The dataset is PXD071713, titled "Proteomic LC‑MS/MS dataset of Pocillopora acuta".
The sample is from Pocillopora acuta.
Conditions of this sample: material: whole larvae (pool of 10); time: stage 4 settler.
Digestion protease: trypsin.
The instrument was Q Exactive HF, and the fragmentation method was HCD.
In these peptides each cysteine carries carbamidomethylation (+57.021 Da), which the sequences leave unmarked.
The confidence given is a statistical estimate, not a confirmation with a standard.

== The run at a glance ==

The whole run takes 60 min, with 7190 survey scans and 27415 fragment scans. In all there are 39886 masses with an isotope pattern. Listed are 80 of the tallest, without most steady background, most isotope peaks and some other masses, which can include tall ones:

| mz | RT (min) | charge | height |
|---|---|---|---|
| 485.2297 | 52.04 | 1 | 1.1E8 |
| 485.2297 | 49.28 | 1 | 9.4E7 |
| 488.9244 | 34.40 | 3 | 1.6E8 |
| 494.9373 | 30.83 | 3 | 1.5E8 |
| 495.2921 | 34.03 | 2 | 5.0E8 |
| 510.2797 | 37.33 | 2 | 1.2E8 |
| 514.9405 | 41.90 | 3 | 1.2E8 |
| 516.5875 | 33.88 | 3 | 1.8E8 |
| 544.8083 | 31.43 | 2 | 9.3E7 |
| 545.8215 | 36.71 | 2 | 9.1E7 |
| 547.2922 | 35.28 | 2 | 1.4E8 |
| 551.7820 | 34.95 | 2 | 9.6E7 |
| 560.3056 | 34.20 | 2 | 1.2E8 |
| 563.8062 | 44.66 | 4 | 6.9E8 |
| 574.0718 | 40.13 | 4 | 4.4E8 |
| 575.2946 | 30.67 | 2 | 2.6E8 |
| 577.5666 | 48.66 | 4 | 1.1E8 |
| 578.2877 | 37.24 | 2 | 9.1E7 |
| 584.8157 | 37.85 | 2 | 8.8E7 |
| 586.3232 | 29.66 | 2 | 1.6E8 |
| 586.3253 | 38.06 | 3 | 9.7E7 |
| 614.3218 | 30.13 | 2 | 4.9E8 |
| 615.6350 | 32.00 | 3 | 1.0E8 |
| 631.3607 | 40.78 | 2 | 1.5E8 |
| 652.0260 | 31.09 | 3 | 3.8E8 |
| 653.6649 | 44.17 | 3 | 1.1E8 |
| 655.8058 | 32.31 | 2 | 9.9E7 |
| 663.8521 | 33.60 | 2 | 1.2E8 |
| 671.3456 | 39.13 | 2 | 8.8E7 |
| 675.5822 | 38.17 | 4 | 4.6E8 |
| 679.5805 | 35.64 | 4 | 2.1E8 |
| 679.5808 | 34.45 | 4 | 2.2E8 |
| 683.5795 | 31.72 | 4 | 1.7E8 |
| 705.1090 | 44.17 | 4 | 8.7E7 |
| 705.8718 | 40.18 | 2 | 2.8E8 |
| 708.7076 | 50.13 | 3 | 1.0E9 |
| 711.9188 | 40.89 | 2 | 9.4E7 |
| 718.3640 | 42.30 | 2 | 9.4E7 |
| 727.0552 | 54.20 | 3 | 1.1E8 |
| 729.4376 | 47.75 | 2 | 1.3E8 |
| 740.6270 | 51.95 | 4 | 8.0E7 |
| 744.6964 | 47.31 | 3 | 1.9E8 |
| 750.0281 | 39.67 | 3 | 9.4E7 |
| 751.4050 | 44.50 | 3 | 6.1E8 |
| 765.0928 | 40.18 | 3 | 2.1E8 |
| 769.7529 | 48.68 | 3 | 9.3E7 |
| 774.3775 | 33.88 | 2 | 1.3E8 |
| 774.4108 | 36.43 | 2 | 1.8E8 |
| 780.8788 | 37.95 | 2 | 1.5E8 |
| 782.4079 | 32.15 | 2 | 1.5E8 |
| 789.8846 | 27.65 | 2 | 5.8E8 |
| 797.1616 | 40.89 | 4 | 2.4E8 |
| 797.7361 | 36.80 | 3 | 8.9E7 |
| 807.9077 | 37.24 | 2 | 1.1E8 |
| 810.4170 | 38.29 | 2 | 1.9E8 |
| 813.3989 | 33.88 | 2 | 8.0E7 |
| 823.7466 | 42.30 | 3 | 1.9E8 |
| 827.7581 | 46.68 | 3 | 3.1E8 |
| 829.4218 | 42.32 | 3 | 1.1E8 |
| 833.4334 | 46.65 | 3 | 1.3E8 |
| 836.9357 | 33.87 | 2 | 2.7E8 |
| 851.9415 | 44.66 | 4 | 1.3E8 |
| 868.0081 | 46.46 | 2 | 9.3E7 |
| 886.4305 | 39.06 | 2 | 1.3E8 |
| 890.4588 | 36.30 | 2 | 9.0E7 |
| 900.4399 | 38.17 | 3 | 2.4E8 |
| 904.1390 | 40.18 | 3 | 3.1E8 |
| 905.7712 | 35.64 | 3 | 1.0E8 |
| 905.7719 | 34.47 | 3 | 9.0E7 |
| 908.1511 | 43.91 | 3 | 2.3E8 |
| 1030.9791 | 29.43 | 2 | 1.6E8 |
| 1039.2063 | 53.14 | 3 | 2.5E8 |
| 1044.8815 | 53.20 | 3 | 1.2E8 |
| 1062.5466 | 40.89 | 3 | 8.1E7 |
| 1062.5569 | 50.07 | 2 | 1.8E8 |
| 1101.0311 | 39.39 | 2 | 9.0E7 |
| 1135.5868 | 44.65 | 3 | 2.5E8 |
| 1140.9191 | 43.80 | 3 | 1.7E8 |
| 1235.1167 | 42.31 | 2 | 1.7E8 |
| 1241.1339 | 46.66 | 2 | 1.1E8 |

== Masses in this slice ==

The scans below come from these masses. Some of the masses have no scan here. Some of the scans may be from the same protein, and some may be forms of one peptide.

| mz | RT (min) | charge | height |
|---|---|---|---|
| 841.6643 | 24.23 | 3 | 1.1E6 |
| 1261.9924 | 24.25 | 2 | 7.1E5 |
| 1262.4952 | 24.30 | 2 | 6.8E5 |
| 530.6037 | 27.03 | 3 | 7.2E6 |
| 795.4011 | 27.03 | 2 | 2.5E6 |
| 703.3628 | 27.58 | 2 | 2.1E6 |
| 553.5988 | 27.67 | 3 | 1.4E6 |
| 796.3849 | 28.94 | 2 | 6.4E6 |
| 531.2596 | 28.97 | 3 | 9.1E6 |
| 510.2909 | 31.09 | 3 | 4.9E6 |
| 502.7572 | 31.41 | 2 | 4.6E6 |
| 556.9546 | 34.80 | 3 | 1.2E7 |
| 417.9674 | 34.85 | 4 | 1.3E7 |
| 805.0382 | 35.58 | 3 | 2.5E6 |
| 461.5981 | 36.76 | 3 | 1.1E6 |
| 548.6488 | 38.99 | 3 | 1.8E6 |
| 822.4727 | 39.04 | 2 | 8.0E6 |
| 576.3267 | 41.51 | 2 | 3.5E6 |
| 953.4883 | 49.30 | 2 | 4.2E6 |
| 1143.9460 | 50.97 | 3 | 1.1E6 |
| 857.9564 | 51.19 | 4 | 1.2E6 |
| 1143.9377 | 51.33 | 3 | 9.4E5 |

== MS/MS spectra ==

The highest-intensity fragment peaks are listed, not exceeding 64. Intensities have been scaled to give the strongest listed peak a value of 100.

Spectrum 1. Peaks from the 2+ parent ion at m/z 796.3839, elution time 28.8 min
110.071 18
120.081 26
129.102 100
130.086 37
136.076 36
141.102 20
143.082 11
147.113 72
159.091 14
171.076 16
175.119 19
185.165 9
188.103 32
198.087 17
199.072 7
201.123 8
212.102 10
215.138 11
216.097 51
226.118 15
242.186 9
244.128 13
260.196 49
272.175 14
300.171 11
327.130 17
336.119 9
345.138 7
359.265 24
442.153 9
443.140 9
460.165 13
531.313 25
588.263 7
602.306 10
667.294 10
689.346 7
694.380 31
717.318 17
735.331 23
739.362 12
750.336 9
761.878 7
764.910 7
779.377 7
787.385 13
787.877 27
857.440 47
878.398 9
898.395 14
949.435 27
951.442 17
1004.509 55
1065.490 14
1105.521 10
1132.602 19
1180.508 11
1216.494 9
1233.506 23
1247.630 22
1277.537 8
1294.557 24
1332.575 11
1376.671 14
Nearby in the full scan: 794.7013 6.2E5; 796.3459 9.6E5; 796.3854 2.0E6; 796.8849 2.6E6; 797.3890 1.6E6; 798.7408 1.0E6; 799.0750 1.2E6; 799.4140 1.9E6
Putative IDs:
1. NTEDKFYYGDVLK (99%)
Fragment assignments: 147.113: y1, 260.196: y2, 359.265: y3, 531.313: y5, 694.380: y6, 857.440: y7, 1004.509: y8, 1132.602: y9, 1247.630: y10, 1376.671: y11, 739.362: y12²⁺, 216.097: b2, 345.138: b3, 460.165: b4, 588.263: b5, 735.331: b6, 898.395: b7, 1233.506: b10, 1332.575: b11, 129.102: y1-H2O, 130.086: y1-NH3, 242.186: y2-H2O, 198.087: b2-H2O, 199.072: b2-NH3, 327.130: b3-H2O, 442.153: b4-H2O, 443.140: b4-NH3, 717.318: b6-H2O, 188.103: a2, 787.385: prec-H2O²⁺, 787.877: prec-NH3²⁺, 244.128: int. DK, 336.119: int. YGD, 120.081: Imm-F, 136.076: Imm-Y
Probable second peptide in the scan: GWDEGVAQMCVGQR, 2+, precursor 796.85. Ions: 175.119: y1, 750.336: y6, 878.398: y7, 949.435: y8, 1105.521: y10

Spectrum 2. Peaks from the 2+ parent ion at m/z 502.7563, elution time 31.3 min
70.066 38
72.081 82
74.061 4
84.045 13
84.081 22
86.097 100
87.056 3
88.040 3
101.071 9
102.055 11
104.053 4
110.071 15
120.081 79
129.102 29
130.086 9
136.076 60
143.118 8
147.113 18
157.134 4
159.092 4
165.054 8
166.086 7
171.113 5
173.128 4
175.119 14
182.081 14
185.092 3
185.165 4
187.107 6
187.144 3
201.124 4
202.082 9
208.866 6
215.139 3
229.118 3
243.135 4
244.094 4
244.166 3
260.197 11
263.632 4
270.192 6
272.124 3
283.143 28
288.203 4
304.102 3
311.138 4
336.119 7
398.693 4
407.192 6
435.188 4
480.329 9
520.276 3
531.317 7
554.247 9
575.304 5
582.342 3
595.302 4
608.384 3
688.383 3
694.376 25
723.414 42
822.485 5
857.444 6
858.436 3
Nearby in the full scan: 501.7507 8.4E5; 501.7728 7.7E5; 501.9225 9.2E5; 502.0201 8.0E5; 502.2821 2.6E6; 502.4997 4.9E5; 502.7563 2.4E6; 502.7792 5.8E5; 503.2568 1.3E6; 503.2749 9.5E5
Relative to scan 1, this peptide measures about 587.26 Da lighter. The peaks in common include that scan's y1, y2, y5, y6 and y7. Moved by the same mass: scan 1's b7 to 311.138 (b2 here).
Putative IDs:
1. FYYGDVLK (99%)
Fragment assignments: 147.113: y1, 260.197: y2, 531.317: y5, 694.376: y6, 857.444: y7, 311.138: b2, 129.102: y1-H2O, 130.086: y1-NH3, 283.143: a2, 272.124: int. GDV, 336.119: int. YGD, 435.188: int. YGDV, 72.081: Imm-V, 84.081: Imm-K-NH3, 86.097: Imm-L/I, 88.040: Imm-D, 120.081: Imm-F, 136.076: Imm-Y

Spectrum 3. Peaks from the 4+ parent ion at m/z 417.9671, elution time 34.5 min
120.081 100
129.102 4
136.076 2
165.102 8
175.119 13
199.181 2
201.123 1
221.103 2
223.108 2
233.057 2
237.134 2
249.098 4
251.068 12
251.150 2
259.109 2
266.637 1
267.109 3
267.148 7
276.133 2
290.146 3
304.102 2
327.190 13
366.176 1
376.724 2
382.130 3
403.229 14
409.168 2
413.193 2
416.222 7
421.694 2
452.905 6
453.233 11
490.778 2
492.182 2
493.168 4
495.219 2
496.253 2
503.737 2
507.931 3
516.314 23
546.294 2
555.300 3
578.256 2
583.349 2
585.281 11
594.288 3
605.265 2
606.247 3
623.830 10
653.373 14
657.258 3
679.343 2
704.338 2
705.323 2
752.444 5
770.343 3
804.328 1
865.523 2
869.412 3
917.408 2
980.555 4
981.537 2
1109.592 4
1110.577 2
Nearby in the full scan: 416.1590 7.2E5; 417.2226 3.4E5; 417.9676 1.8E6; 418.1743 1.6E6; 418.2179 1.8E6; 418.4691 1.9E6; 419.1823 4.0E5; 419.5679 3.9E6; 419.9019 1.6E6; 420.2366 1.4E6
Putative IDs:
1. FFQHEDIVHLLDR (99%)
Fragment assignments: 175.119: y1, 290.146: y2, 403.229: y3, 516.314: y4, 653.373: y5, 327.190: y5²⁺, 752.444: y6, 376.724: y6²⁺, 865.523: y7, 980.555: y8, 490.778: y8²⁺, 1109.592: y9, 555.300: y9²⁺, 623.830: y10²⁺, 416.222: y10³⁺, 507.931: y12³⁺, 804.328: b6, 917.408: b7, 546.294: y9-H2O²⁺, 679.343: y11-NH3²⁺, 267.148: a2, 237.134: int. VH, 249.098: int. HE-H2O, 251.150: int. HL, 267.109: int. HE, 276.133: int. FQ, 413.193: int. FQH, 495.219: int. HEDI, 120.081: Imm-F

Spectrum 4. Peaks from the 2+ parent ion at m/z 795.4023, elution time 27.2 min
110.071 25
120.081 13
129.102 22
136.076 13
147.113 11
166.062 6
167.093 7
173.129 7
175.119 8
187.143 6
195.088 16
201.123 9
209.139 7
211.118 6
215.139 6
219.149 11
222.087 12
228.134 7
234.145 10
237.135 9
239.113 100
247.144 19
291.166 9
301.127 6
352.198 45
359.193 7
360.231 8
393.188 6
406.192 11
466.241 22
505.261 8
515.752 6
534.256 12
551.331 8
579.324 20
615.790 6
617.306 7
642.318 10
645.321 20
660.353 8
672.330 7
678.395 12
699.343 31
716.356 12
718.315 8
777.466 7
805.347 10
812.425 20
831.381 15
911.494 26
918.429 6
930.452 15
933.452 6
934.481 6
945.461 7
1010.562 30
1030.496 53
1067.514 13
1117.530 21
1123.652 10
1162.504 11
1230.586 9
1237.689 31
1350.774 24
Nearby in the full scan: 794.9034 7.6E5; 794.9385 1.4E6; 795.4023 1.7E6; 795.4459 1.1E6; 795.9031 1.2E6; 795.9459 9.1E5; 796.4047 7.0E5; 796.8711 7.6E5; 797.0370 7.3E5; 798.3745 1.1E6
Putative IDs:
1. FVIYHVDAPGQESK (99%)
Fragment assignments: 147.113: y1, 234.145: y2, 645.321: y6, 716.356: y7, 831.381: y8, 930.452: y9, 1067.514: y10, 534.256: y10²⁺, 1230.586: y11, 615.790: y11²⁺, 672.330: y12²⁺, 247.144: b2, 360.231: b3, 660.353: b5, 129.102: y1-H2O, 219.149: a2, 110.071: Imm-H, 120.081: Imm-F, 136.076: Imm-Y

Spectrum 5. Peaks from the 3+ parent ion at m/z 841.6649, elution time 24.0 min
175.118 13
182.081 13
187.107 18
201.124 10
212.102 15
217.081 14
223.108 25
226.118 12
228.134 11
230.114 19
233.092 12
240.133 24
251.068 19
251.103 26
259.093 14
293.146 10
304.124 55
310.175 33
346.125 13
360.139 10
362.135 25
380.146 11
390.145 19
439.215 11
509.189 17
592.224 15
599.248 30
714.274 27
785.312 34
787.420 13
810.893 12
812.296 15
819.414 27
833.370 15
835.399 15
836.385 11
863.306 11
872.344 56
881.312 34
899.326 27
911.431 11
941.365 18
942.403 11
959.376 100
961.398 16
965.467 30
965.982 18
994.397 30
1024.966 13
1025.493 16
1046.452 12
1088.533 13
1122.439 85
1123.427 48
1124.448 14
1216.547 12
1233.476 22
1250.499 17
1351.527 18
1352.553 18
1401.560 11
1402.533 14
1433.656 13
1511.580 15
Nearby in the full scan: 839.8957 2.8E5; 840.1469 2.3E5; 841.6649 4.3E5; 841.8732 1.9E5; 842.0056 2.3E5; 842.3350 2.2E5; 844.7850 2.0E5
Putative IDs:
1. YSEETSDSICTQYSSADCEKY (99%)
Fragment assignments: 182.081: y1, 310.175: y2, 439.215: y3, 599.248: y4, 714.274: y5, 785.312: y6, 872.344: y7, 959.376: y8, 1122.439: y9, 1250.499: y10, 1511.580: y12, 251.103: b2, 380.146: b3, 509.189: b4, 812.296: b7, 899.326: b8, 293.146: y2-NH3, 941.365: y8-H2O, 1233.476: y10-NH3, 233.092: b2-H2O, 362.135: b3-H2O, 592.224: b5-H2O, 881.312: b8-H2O, 994.397: b9-H2O, 223.108: a2, 201.124: int. SI, 212.102: int. TQ-H2O, 217.081: int. SE, 230.114: int. TQ, 259.093: int. EE, 346.125: int. SEE, 360.139: int. EET, 390.145: int. CTQ

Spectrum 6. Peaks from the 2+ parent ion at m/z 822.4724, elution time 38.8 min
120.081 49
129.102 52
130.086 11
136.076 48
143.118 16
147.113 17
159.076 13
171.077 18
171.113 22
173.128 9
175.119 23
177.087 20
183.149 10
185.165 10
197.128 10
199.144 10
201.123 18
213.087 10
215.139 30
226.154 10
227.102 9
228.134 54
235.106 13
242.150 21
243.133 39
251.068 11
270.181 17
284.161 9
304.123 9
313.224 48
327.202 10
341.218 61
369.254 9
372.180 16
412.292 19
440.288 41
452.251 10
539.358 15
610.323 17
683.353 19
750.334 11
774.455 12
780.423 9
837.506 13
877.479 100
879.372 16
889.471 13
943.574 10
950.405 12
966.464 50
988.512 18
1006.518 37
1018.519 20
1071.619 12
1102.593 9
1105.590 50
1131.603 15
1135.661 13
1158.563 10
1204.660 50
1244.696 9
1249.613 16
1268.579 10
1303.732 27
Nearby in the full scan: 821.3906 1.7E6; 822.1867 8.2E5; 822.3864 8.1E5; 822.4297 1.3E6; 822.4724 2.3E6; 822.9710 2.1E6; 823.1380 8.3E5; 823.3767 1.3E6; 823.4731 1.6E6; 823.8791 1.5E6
Putative IDs:
1. VAGLVVVEPGISAASFK (99%)
Fragment assignments: 147.113: y1, 452.251: y4, 610.323: y6, 780.423: y8, 877.479: y9, 1006.518: y10, 1105.590: y11, 1204.660: y12, 1303.732: y13, 171.113: b2, 228.134: b3, 341.218: b4, 440.288: b5, 539.358: b6, 129.102: y1-H2O, 130.086: y1-NH3, 988.512: y10-H2O, 143.118: a2, 313.224: a4, 412.292: a5, 159.076: int. SA, 173.128: int. IS-CO, 199.144: int. VV, 201.123: int. IS, 227.102: int. EP, 235.106: int. SF, 242.150: int. AGL, 270.181: int. GLV, 120.081: Imm-F

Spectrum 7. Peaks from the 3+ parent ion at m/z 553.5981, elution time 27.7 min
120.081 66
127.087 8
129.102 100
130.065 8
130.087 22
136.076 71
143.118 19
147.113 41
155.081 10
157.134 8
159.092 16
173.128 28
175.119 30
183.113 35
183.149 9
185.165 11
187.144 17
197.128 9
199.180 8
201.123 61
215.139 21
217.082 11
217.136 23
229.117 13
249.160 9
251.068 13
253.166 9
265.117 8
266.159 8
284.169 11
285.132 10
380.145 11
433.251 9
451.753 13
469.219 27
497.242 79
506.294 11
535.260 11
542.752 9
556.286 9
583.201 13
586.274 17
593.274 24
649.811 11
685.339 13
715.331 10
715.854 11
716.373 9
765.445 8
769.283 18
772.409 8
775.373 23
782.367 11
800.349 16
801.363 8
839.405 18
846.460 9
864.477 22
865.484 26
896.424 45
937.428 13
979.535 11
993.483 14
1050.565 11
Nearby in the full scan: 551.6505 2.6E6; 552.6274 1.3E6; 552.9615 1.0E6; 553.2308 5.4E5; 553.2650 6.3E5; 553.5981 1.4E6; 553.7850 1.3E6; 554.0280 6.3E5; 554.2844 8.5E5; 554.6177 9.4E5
Putative IDs:
1. EVMITFHDVGMNHK at M+1 (99%)
Fragment assignments: 147.113: y1, 284.169: y2, 586.274: y5, 685.339: y6, 937.428: y8, 469.219: y8²⁺, 542.752: y9²⁺, 593.274: y10²⁺, 649.811: y11²⁺, 715.331: y12²⁺, 229.117: b2, 129.102: y1-H2O, 130.087: y1-NH3, 266.159: y2-H2O, 285.132: y5-NH3²⁺, 782.367: y7-H2O, 556.286: b5-H2O, 201.123: a2, 120.081: Imm-F

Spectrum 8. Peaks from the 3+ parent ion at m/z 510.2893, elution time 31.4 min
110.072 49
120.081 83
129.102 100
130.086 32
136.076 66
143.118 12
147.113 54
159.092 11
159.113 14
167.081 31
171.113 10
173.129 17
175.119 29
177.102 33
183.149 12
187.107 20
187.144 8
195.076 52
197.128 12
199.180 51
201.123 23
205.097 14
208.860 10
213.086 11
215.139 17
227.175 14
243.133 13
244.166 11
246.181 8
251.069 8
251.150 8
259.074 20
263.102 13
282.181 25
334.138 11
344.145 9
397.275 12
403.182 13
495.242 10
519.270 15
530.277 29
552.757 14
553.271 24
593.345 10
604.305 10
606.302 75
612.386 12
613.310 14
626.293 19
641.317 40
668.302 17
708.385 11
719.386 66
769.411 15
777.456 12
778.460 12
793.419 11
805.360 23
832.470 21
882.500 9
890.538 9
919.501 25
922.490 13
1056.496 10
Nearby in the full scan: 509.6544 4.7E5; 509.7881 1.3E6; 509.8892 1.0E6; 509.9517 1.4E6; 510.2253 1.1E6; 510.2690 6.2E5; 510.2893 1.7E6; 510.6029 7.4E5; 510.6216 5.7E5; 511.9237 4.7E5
Putative IDs: no peptide assigned

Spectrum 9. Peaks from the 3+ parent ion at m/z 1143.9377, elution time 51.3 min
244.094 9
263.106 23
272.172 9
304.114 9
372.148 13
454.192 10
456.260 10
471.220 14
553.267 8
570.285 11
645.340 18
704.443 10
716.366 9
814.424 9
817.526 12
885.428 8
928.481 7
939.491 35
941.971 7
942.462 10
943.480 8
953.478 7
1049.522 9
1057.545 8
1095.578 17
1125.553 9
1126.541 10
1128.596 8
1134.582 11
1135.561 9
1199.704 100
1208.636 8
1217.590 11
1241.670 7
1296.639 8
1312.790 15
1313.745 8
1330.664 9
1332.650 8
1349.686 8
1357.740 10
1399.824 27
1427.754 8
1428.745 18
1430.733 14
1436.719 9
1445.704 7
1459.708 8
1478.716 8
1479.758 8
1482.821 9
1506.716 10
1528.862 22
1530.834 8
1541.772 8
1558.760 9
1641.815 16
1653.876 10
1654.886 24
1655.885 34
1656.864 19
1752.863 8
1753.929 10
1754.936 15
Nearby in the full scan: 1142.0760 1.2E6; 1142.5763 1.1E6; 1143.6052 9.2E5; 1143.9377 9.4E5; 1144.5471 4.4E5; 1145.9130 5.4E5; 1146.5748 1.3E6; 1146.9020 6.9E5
Putative IDs:
1. QDQVVYTGPVKDDINNLESIGPEVITTLTIR at M+2 (80%)
2. QDQVVYTGPVKDDIN[Deamidated]NLESIGPEVITTLTIR at M+1 (5%)
3. QDQVVYTGPVKDDINN[Deamidated]LESIGPEVITTLTIR at M+1 (5%)
The extra dalton could be deamidation or an isotope peak.
Fragment assignments for the first candidate: 704.443: y6, 817.526: y7, 1199.704: y11, 1312.790: y12, 1399.824: y13, 1528.862: y14, 244.094: b2, 372.148: b3, 471.220: b4, 570.285: b5, 1330.664: b12, 1445.704: b13, 1558.760: b14, 454.192: b4-NH3, 553.267: b5-NH3, 1541.772: b14-NH3, 885.428: b16-NH3²⁺, 941.971: b17-NH3²⁺, 1049.522: b19-H2O²⁺, 1134.582: b21-H2O²⁺

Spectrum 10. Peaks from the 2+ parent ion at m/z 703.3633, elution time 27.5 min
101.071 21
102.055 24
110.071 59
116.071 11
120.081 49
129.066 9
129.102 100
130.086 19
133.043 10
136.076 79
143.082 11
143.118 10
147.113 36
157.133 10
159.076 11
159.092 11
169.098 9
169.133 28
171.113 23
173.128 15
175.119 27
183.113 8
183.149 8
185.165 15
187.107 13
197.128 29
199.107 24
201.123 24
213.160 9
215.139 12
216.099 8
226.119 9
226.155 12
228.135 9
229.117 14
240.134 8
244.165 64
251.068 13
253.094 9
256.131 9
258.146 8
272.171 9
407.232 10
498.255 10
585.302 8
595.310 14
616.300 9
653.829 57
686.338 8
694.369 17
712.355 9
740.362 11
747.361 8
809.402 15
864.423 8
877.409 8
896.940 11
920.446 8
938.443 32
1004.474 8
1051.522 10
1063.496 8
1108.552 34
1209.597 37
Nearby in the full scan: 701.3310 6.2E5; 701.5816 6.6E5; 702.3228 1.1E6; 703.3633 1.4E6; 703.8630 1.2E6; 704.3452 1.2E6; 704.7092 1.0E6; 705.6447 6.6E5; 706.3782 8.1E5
Putative IDs:
1. VPTGLEDVSTYPK (99%)
Fragment assignments: 147.113: y1, 244.165: y2, 407.232: y3, 595.310: y5, 694.369: y6, 809.402: y7, 938.443: y8, 1051.522: y9, 1108.552: y10, 1209.597: y11, 653.829: y12²⁺, 197.128: b2, 712.355: b7, 129.102: y1-H2O, 130.086: y1-NH3, 226.155: y2-H2O, 169.133: a2, 143.118: int. GL-CO, 159.076: int. TG, 169.098: int. VS-H2O, 171.113: int. GL, 187.107: int. VS, 199.107: int. PT, 256.131: int. PTG, 498.255: int. PTGLE, 102.055: Imm-E, 136.076: Imm-Y

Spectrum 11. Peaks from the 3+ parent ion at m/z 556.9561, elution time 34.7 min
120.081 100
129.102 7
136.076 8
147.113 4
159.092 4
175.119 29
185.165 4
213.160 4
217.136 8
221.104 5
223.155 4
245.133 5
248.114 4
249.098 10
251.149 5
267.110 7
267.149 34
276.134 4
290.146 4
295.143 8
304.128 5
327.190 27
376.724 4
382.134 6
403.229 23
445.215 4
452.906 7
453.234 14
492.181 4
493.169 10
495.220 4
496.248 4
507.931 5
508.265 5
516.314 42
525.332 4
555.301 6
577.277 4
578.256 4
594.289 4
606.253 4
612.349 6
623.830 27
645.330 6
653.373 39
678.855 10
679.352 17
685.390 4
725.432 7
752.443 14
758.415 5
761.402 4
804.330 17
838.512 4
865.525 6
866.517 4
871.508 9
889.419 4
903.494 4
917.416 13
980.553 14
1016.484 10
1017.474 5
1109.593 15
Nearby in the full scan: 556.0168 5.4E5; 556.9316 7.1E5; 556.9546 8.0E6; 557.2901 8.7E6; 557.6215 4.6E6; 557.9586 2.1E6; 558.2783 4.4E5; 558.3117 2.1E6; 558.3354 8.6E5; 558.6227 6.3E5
The same neutral mass as scan 3, at another charge and at about the same time. Shared peaks include scan 3's y6, y6²⁺, y7, y8, y9, y9²⁺, y10²⁺ and y12³⁺.
Putative IDs:
1. FFQHEDIVHLLDR (99%)
Fragment assignments: 175.119: y1, 290.146: y2, 403.229: y3, 516.314: y4, 653.373: y5, 327.190: y5²⁺, 752.443: y6, 376.724: y6²⁺, 865.525: y7, 980.553: y8, 1109.593: y9, 555.301: y9²⁺, 623.830: y10²⁺, 507.931: y12³⁺, 295.143: b2, 804.330: b6, 917.416: b7, 1016.484: b8, 577.277: b9²⁺, 678.855: y11-H2O²⁺, 679.352: y11-NH3²⁺, 267.149: a2, 889.419: a7, 185.165: int. IV-CO, 213.160: int. IV, 223.155: int. HL-CO, 249.098: int. HE-H2O, 251.149: int. HL, 267.110: int. HE, 276.134: int. FQ, 382.134: int. HED, 495.220: int. HEDI, 120.081: Imm-F, 508.265: y12³⁺ M+1

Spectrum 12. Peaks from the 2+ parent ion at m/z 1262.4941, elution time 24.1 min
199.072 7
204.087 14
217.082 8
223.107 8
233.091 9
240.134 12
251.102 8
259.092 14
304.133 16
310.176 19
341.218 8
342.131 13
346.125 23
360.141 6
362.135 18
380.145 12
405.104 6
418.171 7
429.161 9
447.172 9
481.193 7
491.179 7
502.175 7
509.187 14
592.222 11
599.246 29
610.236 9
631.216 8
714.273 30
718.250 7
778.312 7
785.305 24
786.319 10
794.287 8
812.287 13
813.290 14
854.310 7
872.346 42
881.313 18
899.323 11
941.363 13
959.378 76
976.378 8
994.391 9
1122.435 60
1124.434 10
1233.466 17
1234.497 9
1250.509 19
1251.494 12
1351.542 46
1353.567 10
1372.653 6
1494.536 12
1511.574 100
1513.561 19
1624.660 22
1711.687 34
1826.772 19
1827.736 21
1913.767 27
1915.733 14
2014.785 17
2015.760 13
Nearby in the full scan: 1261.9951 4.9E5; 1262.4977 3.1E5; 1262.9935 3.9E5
Putative IDs:
1. YSEETSDSICTQYSSADCEKY at M+1 (99%)
Fragment assignments: 310.176: y2, 599.246: y4, 714.273: y5, 785.305: y6, 872.346: y7, 959.378: y8, 1122.435: y9, 1250.509: y10, 1351.542: y11, 1511.574: y12, 1624.660: y13, 1711.687: y14, 1913.767: y16, 2014.785: y17, 251.102: b2, 380.145: b3, 509.187: b4, 610.236: b5, 812.287: b7, 899.323: b8, 941.363: y8-H2O, 1233.466: y10-NH3, 1494.536: y12-NH3, 233.091: b2-H2O, 362.135: b3-H2O, 491.179: b4-H2O, 592.222: b5-H2O, 794.287: b7-H2O, 881.313: b8-H2O, 994.391: b9-H2O, 223.107: a2, 481.193: a4, 199.072: int. SE-H2O, 217.082: int. SE, 259.092: int. EE, 342.131: int. EET-H2O, 346.125: int. SEE, 360.141: int. EET, 405.104: int. DCE, 447.172: int. SEET, 813.290: b7 M+1

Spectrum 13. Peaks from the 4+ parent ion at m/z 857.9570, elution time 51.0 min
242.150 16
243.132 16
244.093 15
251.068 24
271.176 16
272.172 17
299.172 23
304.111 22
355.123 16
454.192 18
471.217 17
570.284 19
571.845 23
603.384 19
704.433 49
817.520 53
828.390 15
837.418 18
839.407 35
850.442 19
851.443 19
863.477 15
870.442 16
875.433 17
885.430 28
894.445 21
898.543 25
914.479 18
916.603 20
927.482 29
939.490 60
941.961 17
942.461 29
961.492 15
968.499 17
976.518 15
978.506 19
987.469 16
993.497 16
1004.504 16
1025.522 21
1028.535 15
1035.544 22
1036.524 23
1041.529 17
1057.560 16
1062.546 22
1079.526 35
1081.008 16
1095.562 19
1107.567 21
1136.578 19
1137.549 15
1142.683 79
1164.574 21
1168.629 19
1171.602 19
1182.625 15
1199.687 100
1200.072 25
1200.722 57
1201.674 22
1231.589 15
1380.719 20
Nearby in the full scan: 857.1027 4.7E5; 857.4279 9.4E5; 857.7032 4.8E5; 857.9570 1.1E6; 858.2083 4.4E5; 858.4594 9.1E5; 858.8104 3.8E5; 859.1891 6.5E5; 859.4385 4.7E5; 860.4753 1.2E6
Putative IDs:
1. QDQVVYTGPVKDDINNLESIGPEVITTLTIR at M+1 (80%)
2. QDQVVYTGPVKDDIN[Deamidated]NLESIGPEVITTLTIR (5%)
The extra dalton could be deamidation or an isotope peak.
Fragment assignments for the first candidate: 603.384: y5, 704.433: y6, 817.520: y7, 1142.683: y10, 571.845: y10²⁺, 1199.687: y11, 244.093: b2, 471.217: b4, 570.284: b5, 271.176: y2-NH3, 355.123: b3-NH3, 454.192: b4-NH3, 828.390: b15-NH3²⁺, 885.430: b16-NH3²⁺, 941.961: b17-NH3²⁺, 942.461: b17-NH3²⁺ M+1

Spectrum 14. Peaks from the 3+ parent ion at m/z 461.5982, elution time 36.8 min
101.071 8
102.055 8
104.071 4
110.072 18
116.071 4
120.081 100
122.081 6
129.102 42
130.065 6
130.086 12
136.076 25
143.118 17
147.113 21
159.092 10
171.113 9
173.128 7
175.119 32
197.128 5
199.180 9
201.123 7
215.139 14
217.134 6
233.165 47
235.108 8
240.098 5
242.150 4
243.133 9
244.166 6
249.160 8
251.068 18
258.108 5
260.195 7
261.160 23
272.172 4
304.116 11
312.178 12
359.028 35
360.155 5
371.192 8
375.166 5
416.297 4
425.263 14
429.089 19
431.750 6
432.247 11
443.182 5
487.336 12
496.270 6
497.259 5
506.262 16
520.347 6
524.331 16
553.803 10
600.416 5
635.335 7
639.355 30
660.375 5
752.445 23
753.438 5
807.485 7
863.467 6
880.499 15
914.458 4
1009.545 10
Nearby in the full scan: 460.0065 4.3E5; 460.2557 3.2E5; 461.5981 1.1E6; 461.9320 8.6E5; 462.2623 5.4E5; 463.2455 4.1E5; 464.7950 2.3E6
Putative IDs:
1. LFLEQIDVIHR (99%)
Fragment assignments: 175.119: y1, 312.178: y2, 425.263: y3, 524.331: y4, 639.355: y5, 752.445: y6, 880.499: y7, 1009.545: y8, 261.160: b2, 863.467: y7-NH3, 431.750: y7-H2O²⁺, 496.270: y8-H2O²⁺, 233.165: a2, 215.139: int. LE-CO, 240.098: int. EQ-H2O, 242.150: int. QI, 243.133: int. LE, 258.108: int. EQ, 371.192: int. LEQ, 101.071: Imm-Q, 102.055: Imm-E, 110.072: Imm-H, 120.081: Imm-F

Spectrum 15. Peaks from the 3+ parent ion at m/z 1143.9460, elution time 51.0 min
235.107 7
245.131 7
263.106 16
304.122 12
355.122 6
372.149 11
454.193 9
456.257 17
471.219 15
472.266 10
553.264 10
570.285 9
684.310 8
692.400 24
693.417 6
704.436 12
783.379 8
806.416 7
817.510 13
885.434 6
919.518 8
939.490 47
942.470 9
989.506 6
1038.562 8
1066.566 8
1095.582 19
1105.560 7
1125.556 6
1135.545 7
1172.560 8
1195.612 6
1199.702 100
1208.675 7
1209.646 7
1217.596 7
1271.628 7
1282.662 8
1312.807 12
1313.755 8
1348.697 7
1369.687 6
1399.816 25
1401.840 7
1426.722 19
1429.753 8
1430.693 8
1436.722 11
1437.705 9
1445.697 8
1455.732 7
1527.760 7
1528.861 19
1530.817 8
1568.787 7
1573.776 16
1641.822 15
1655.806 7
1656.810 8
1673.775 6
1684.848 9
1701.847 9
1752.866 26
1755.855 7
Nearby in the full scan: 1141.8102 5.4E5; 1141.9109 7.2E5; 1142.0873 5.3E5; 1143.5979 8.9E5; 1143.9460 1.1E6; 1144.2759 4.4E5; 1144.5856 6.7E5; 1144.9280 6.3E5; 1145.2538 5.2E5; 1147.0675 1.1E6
Putative IDs:
1. QDQVVYTGPVKDDINNLESIGPEVITTLTIR at M+2 (85%)
Fragment assignments: 704.436: y6, 817.510: y7, 1199.702: y11, 1312.807: y12, 1399.816: y13, 1528.861: y14, 1429.753: y26²⁺, 372.149: b3, 471.219: b4, 570.285: b5, 1445.697: b13, 355.122: b3-NH3, 454.193: b4-NH3, 553.264: b5-NH3, 1655.806: b15-NH3, 885.434: b16-NH3²⁺, 1656.810: b15-NH3 M+1

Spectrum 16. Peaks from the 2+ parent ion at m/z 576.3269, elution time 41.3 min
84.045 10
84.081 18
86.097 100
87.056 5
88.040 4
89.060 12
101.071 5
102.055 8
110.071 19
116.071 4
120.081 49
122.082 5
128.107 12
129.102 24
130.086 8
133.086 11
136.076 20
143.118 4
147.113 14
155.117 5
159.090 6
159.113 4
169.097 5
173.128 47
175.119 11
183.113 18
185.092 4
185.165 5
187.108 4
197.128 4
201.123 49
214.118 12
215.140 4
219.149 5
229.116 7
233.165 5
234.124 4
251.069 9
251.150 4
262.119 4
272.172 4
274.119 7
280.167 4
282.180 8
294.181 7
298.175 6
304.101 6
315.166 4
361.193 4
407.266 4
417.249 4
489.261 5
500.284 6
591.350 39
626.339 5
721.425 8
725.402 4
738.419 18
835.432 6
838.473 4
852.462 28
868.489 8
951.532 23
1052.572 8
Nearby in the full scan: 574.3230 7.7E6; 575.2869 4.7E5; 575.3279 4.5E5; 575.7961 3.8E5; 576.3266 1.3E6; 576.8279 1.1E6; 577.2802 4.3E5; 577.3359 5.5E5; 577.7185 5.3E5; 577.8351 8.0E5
Putative IDs:
1. VTVNFPSLFK (99%)
Fragment assignments: 147.113: y1, 294.181: y2, 407.266: y3, 591.350: y5, 738.419: y6, 852.462: y7, 951.532: y8, 1052.572: y9, 201.123: b2, 129.102: y1-H2O, 130.086: y1-NH3, 835.432: y7-NH3, 183.113: b2-H2O, 282.180: b3-H2O, 173.128: a2, 185.092: int. PS, 214.118: int. VN, 234.124: int. NF-CO, 262.119: int. NF, 280.167: int. PSL-H2O, 298.175: int. PSL, 315.166: int. TVN, 84.081: Imm-K-NH3, 86.097: Imm-L/I, 87.056: Imm-N, 120.081: Imm-F

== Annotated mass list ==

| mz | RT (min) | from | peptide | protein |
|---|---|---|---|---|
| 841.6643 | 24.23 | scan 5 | YSEETSDSICTQYSSADCEKY | Uncharacterized protein (A0A3M6UMB9) |
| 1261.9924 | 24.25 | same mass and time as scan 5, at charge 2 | YSEETSDSICTQYSSADCEKY | Uncharacterized protein (A0A3M6UMB9) |
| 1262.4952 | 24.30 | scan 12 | YSEETSDSICTQYSSADCEKY at M+1 | Uncharacterized protein (A0A3M6UMB9) |
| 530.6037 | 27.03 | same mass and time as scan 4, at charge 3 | FVIYHVDAPGQESK | AB hydrolase-1 domain-containing protein (A0A3M6TSH4) |
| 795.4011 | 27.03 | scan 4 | FVIYHVDAPGQESK | AB hydrolase-1 domain-containing protein (A0A3M6TSH4) |
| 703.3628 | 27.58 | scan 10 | VPTGLEDVSTYPK | Dipeptidase (A0A3M6TMJ7) |
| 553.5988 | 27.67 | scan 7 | EVMITFHDVGMNHK at M+1 | AB hydrolase-1 domain-containing protein (A0A3M6TSH4) |
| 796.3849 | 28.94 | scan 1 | NTEDKFYYGDVLK | AB hydrolase-1 domain-containing protein (A0A3M6TSH4) |
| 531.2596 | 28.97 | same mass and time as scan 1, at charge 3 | NTEDKFYYGDVLK | AB hydrolase-1 domain-containing protein (A0A3M6TSH4) |
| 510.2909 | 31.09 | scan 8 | unknown | - |
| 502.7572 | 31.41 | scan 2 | FYYGDVLK | AB hydrolase-1 domain-containing protein (A0A3M6TSH4) |
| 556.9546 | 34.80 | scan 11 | FFQHEDIVHLLDR | AB hydrolase-1 domain-containing protein (A0A3M6TSH4) |
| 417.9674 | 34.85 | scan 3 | FFQHEDIVHLLDR | AB hydrolase-1 domain-containing protein (A0A3M6TSH4) |
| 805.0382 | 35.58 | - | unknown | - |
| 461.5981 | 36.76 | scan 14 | LFLEQIDVIHR | Dipeptidase (A0A3M6TMJ7) |
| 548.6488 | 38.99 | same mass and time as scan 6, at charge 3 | VAGLVVVEPGISAASFK | AB hydrolase-1 domain-containing protein (A0A3M6TSH4) |
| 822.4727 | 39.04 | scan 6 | VAGLVVVEPGISAASFK | AB hydrolase-1 domain-containing protein (A0A3M6TSH4) |
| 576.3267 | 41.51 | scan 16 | VTVNFPSLFK | Uncharacterized protein (A0A3M6TC91) |
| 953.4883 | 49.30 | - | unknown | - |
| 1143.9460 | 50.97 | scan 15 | QDQVVYTGPVKDDINNLESIGPEVITTLTIR at M+2 | Uncharacterized protein (A0A3M6TC91) |
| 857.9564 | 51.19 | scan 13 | QDQVVYTGPVKDDINNLESIGPEVITTLTIR at M+1 (uncertain) | Uncharacterized protein (A0A3M6TC91) |
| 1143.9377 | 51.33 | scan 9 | QDQVVYTGPVKDDINNLESIGPEVITTLTIR at M+2 (uncertain) | Uncharacterized protein (A0A3M6TC91) |

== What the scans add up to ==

- Scans 1, 2, 3, 4, 6, 7 and 11: 6 peptides of AB hydrolase-1 domain-containing protein (pdam_00011202, A0A3M6TSH4, Pocillopora damicornis). These scans cover residues 40-53, 59-85, 141-157 and 256-268 of its 335 residues.
- Scans 9, 13, 15 and 16: 2 peptides of Uncharacterized protein (pdam_00008170, A0A3M6TC91, Pocillopora damicornis). These scans cover residues 794-824 and 836-845 of its 1042 residues.
- Scans 10 and 14: 2 peptides of Dipeptidase (pdam_00016719, A0A3M6TMJ7, Pocillopora damicornis). These scans cover residues 116-126 and 333-345 of its 415 residues.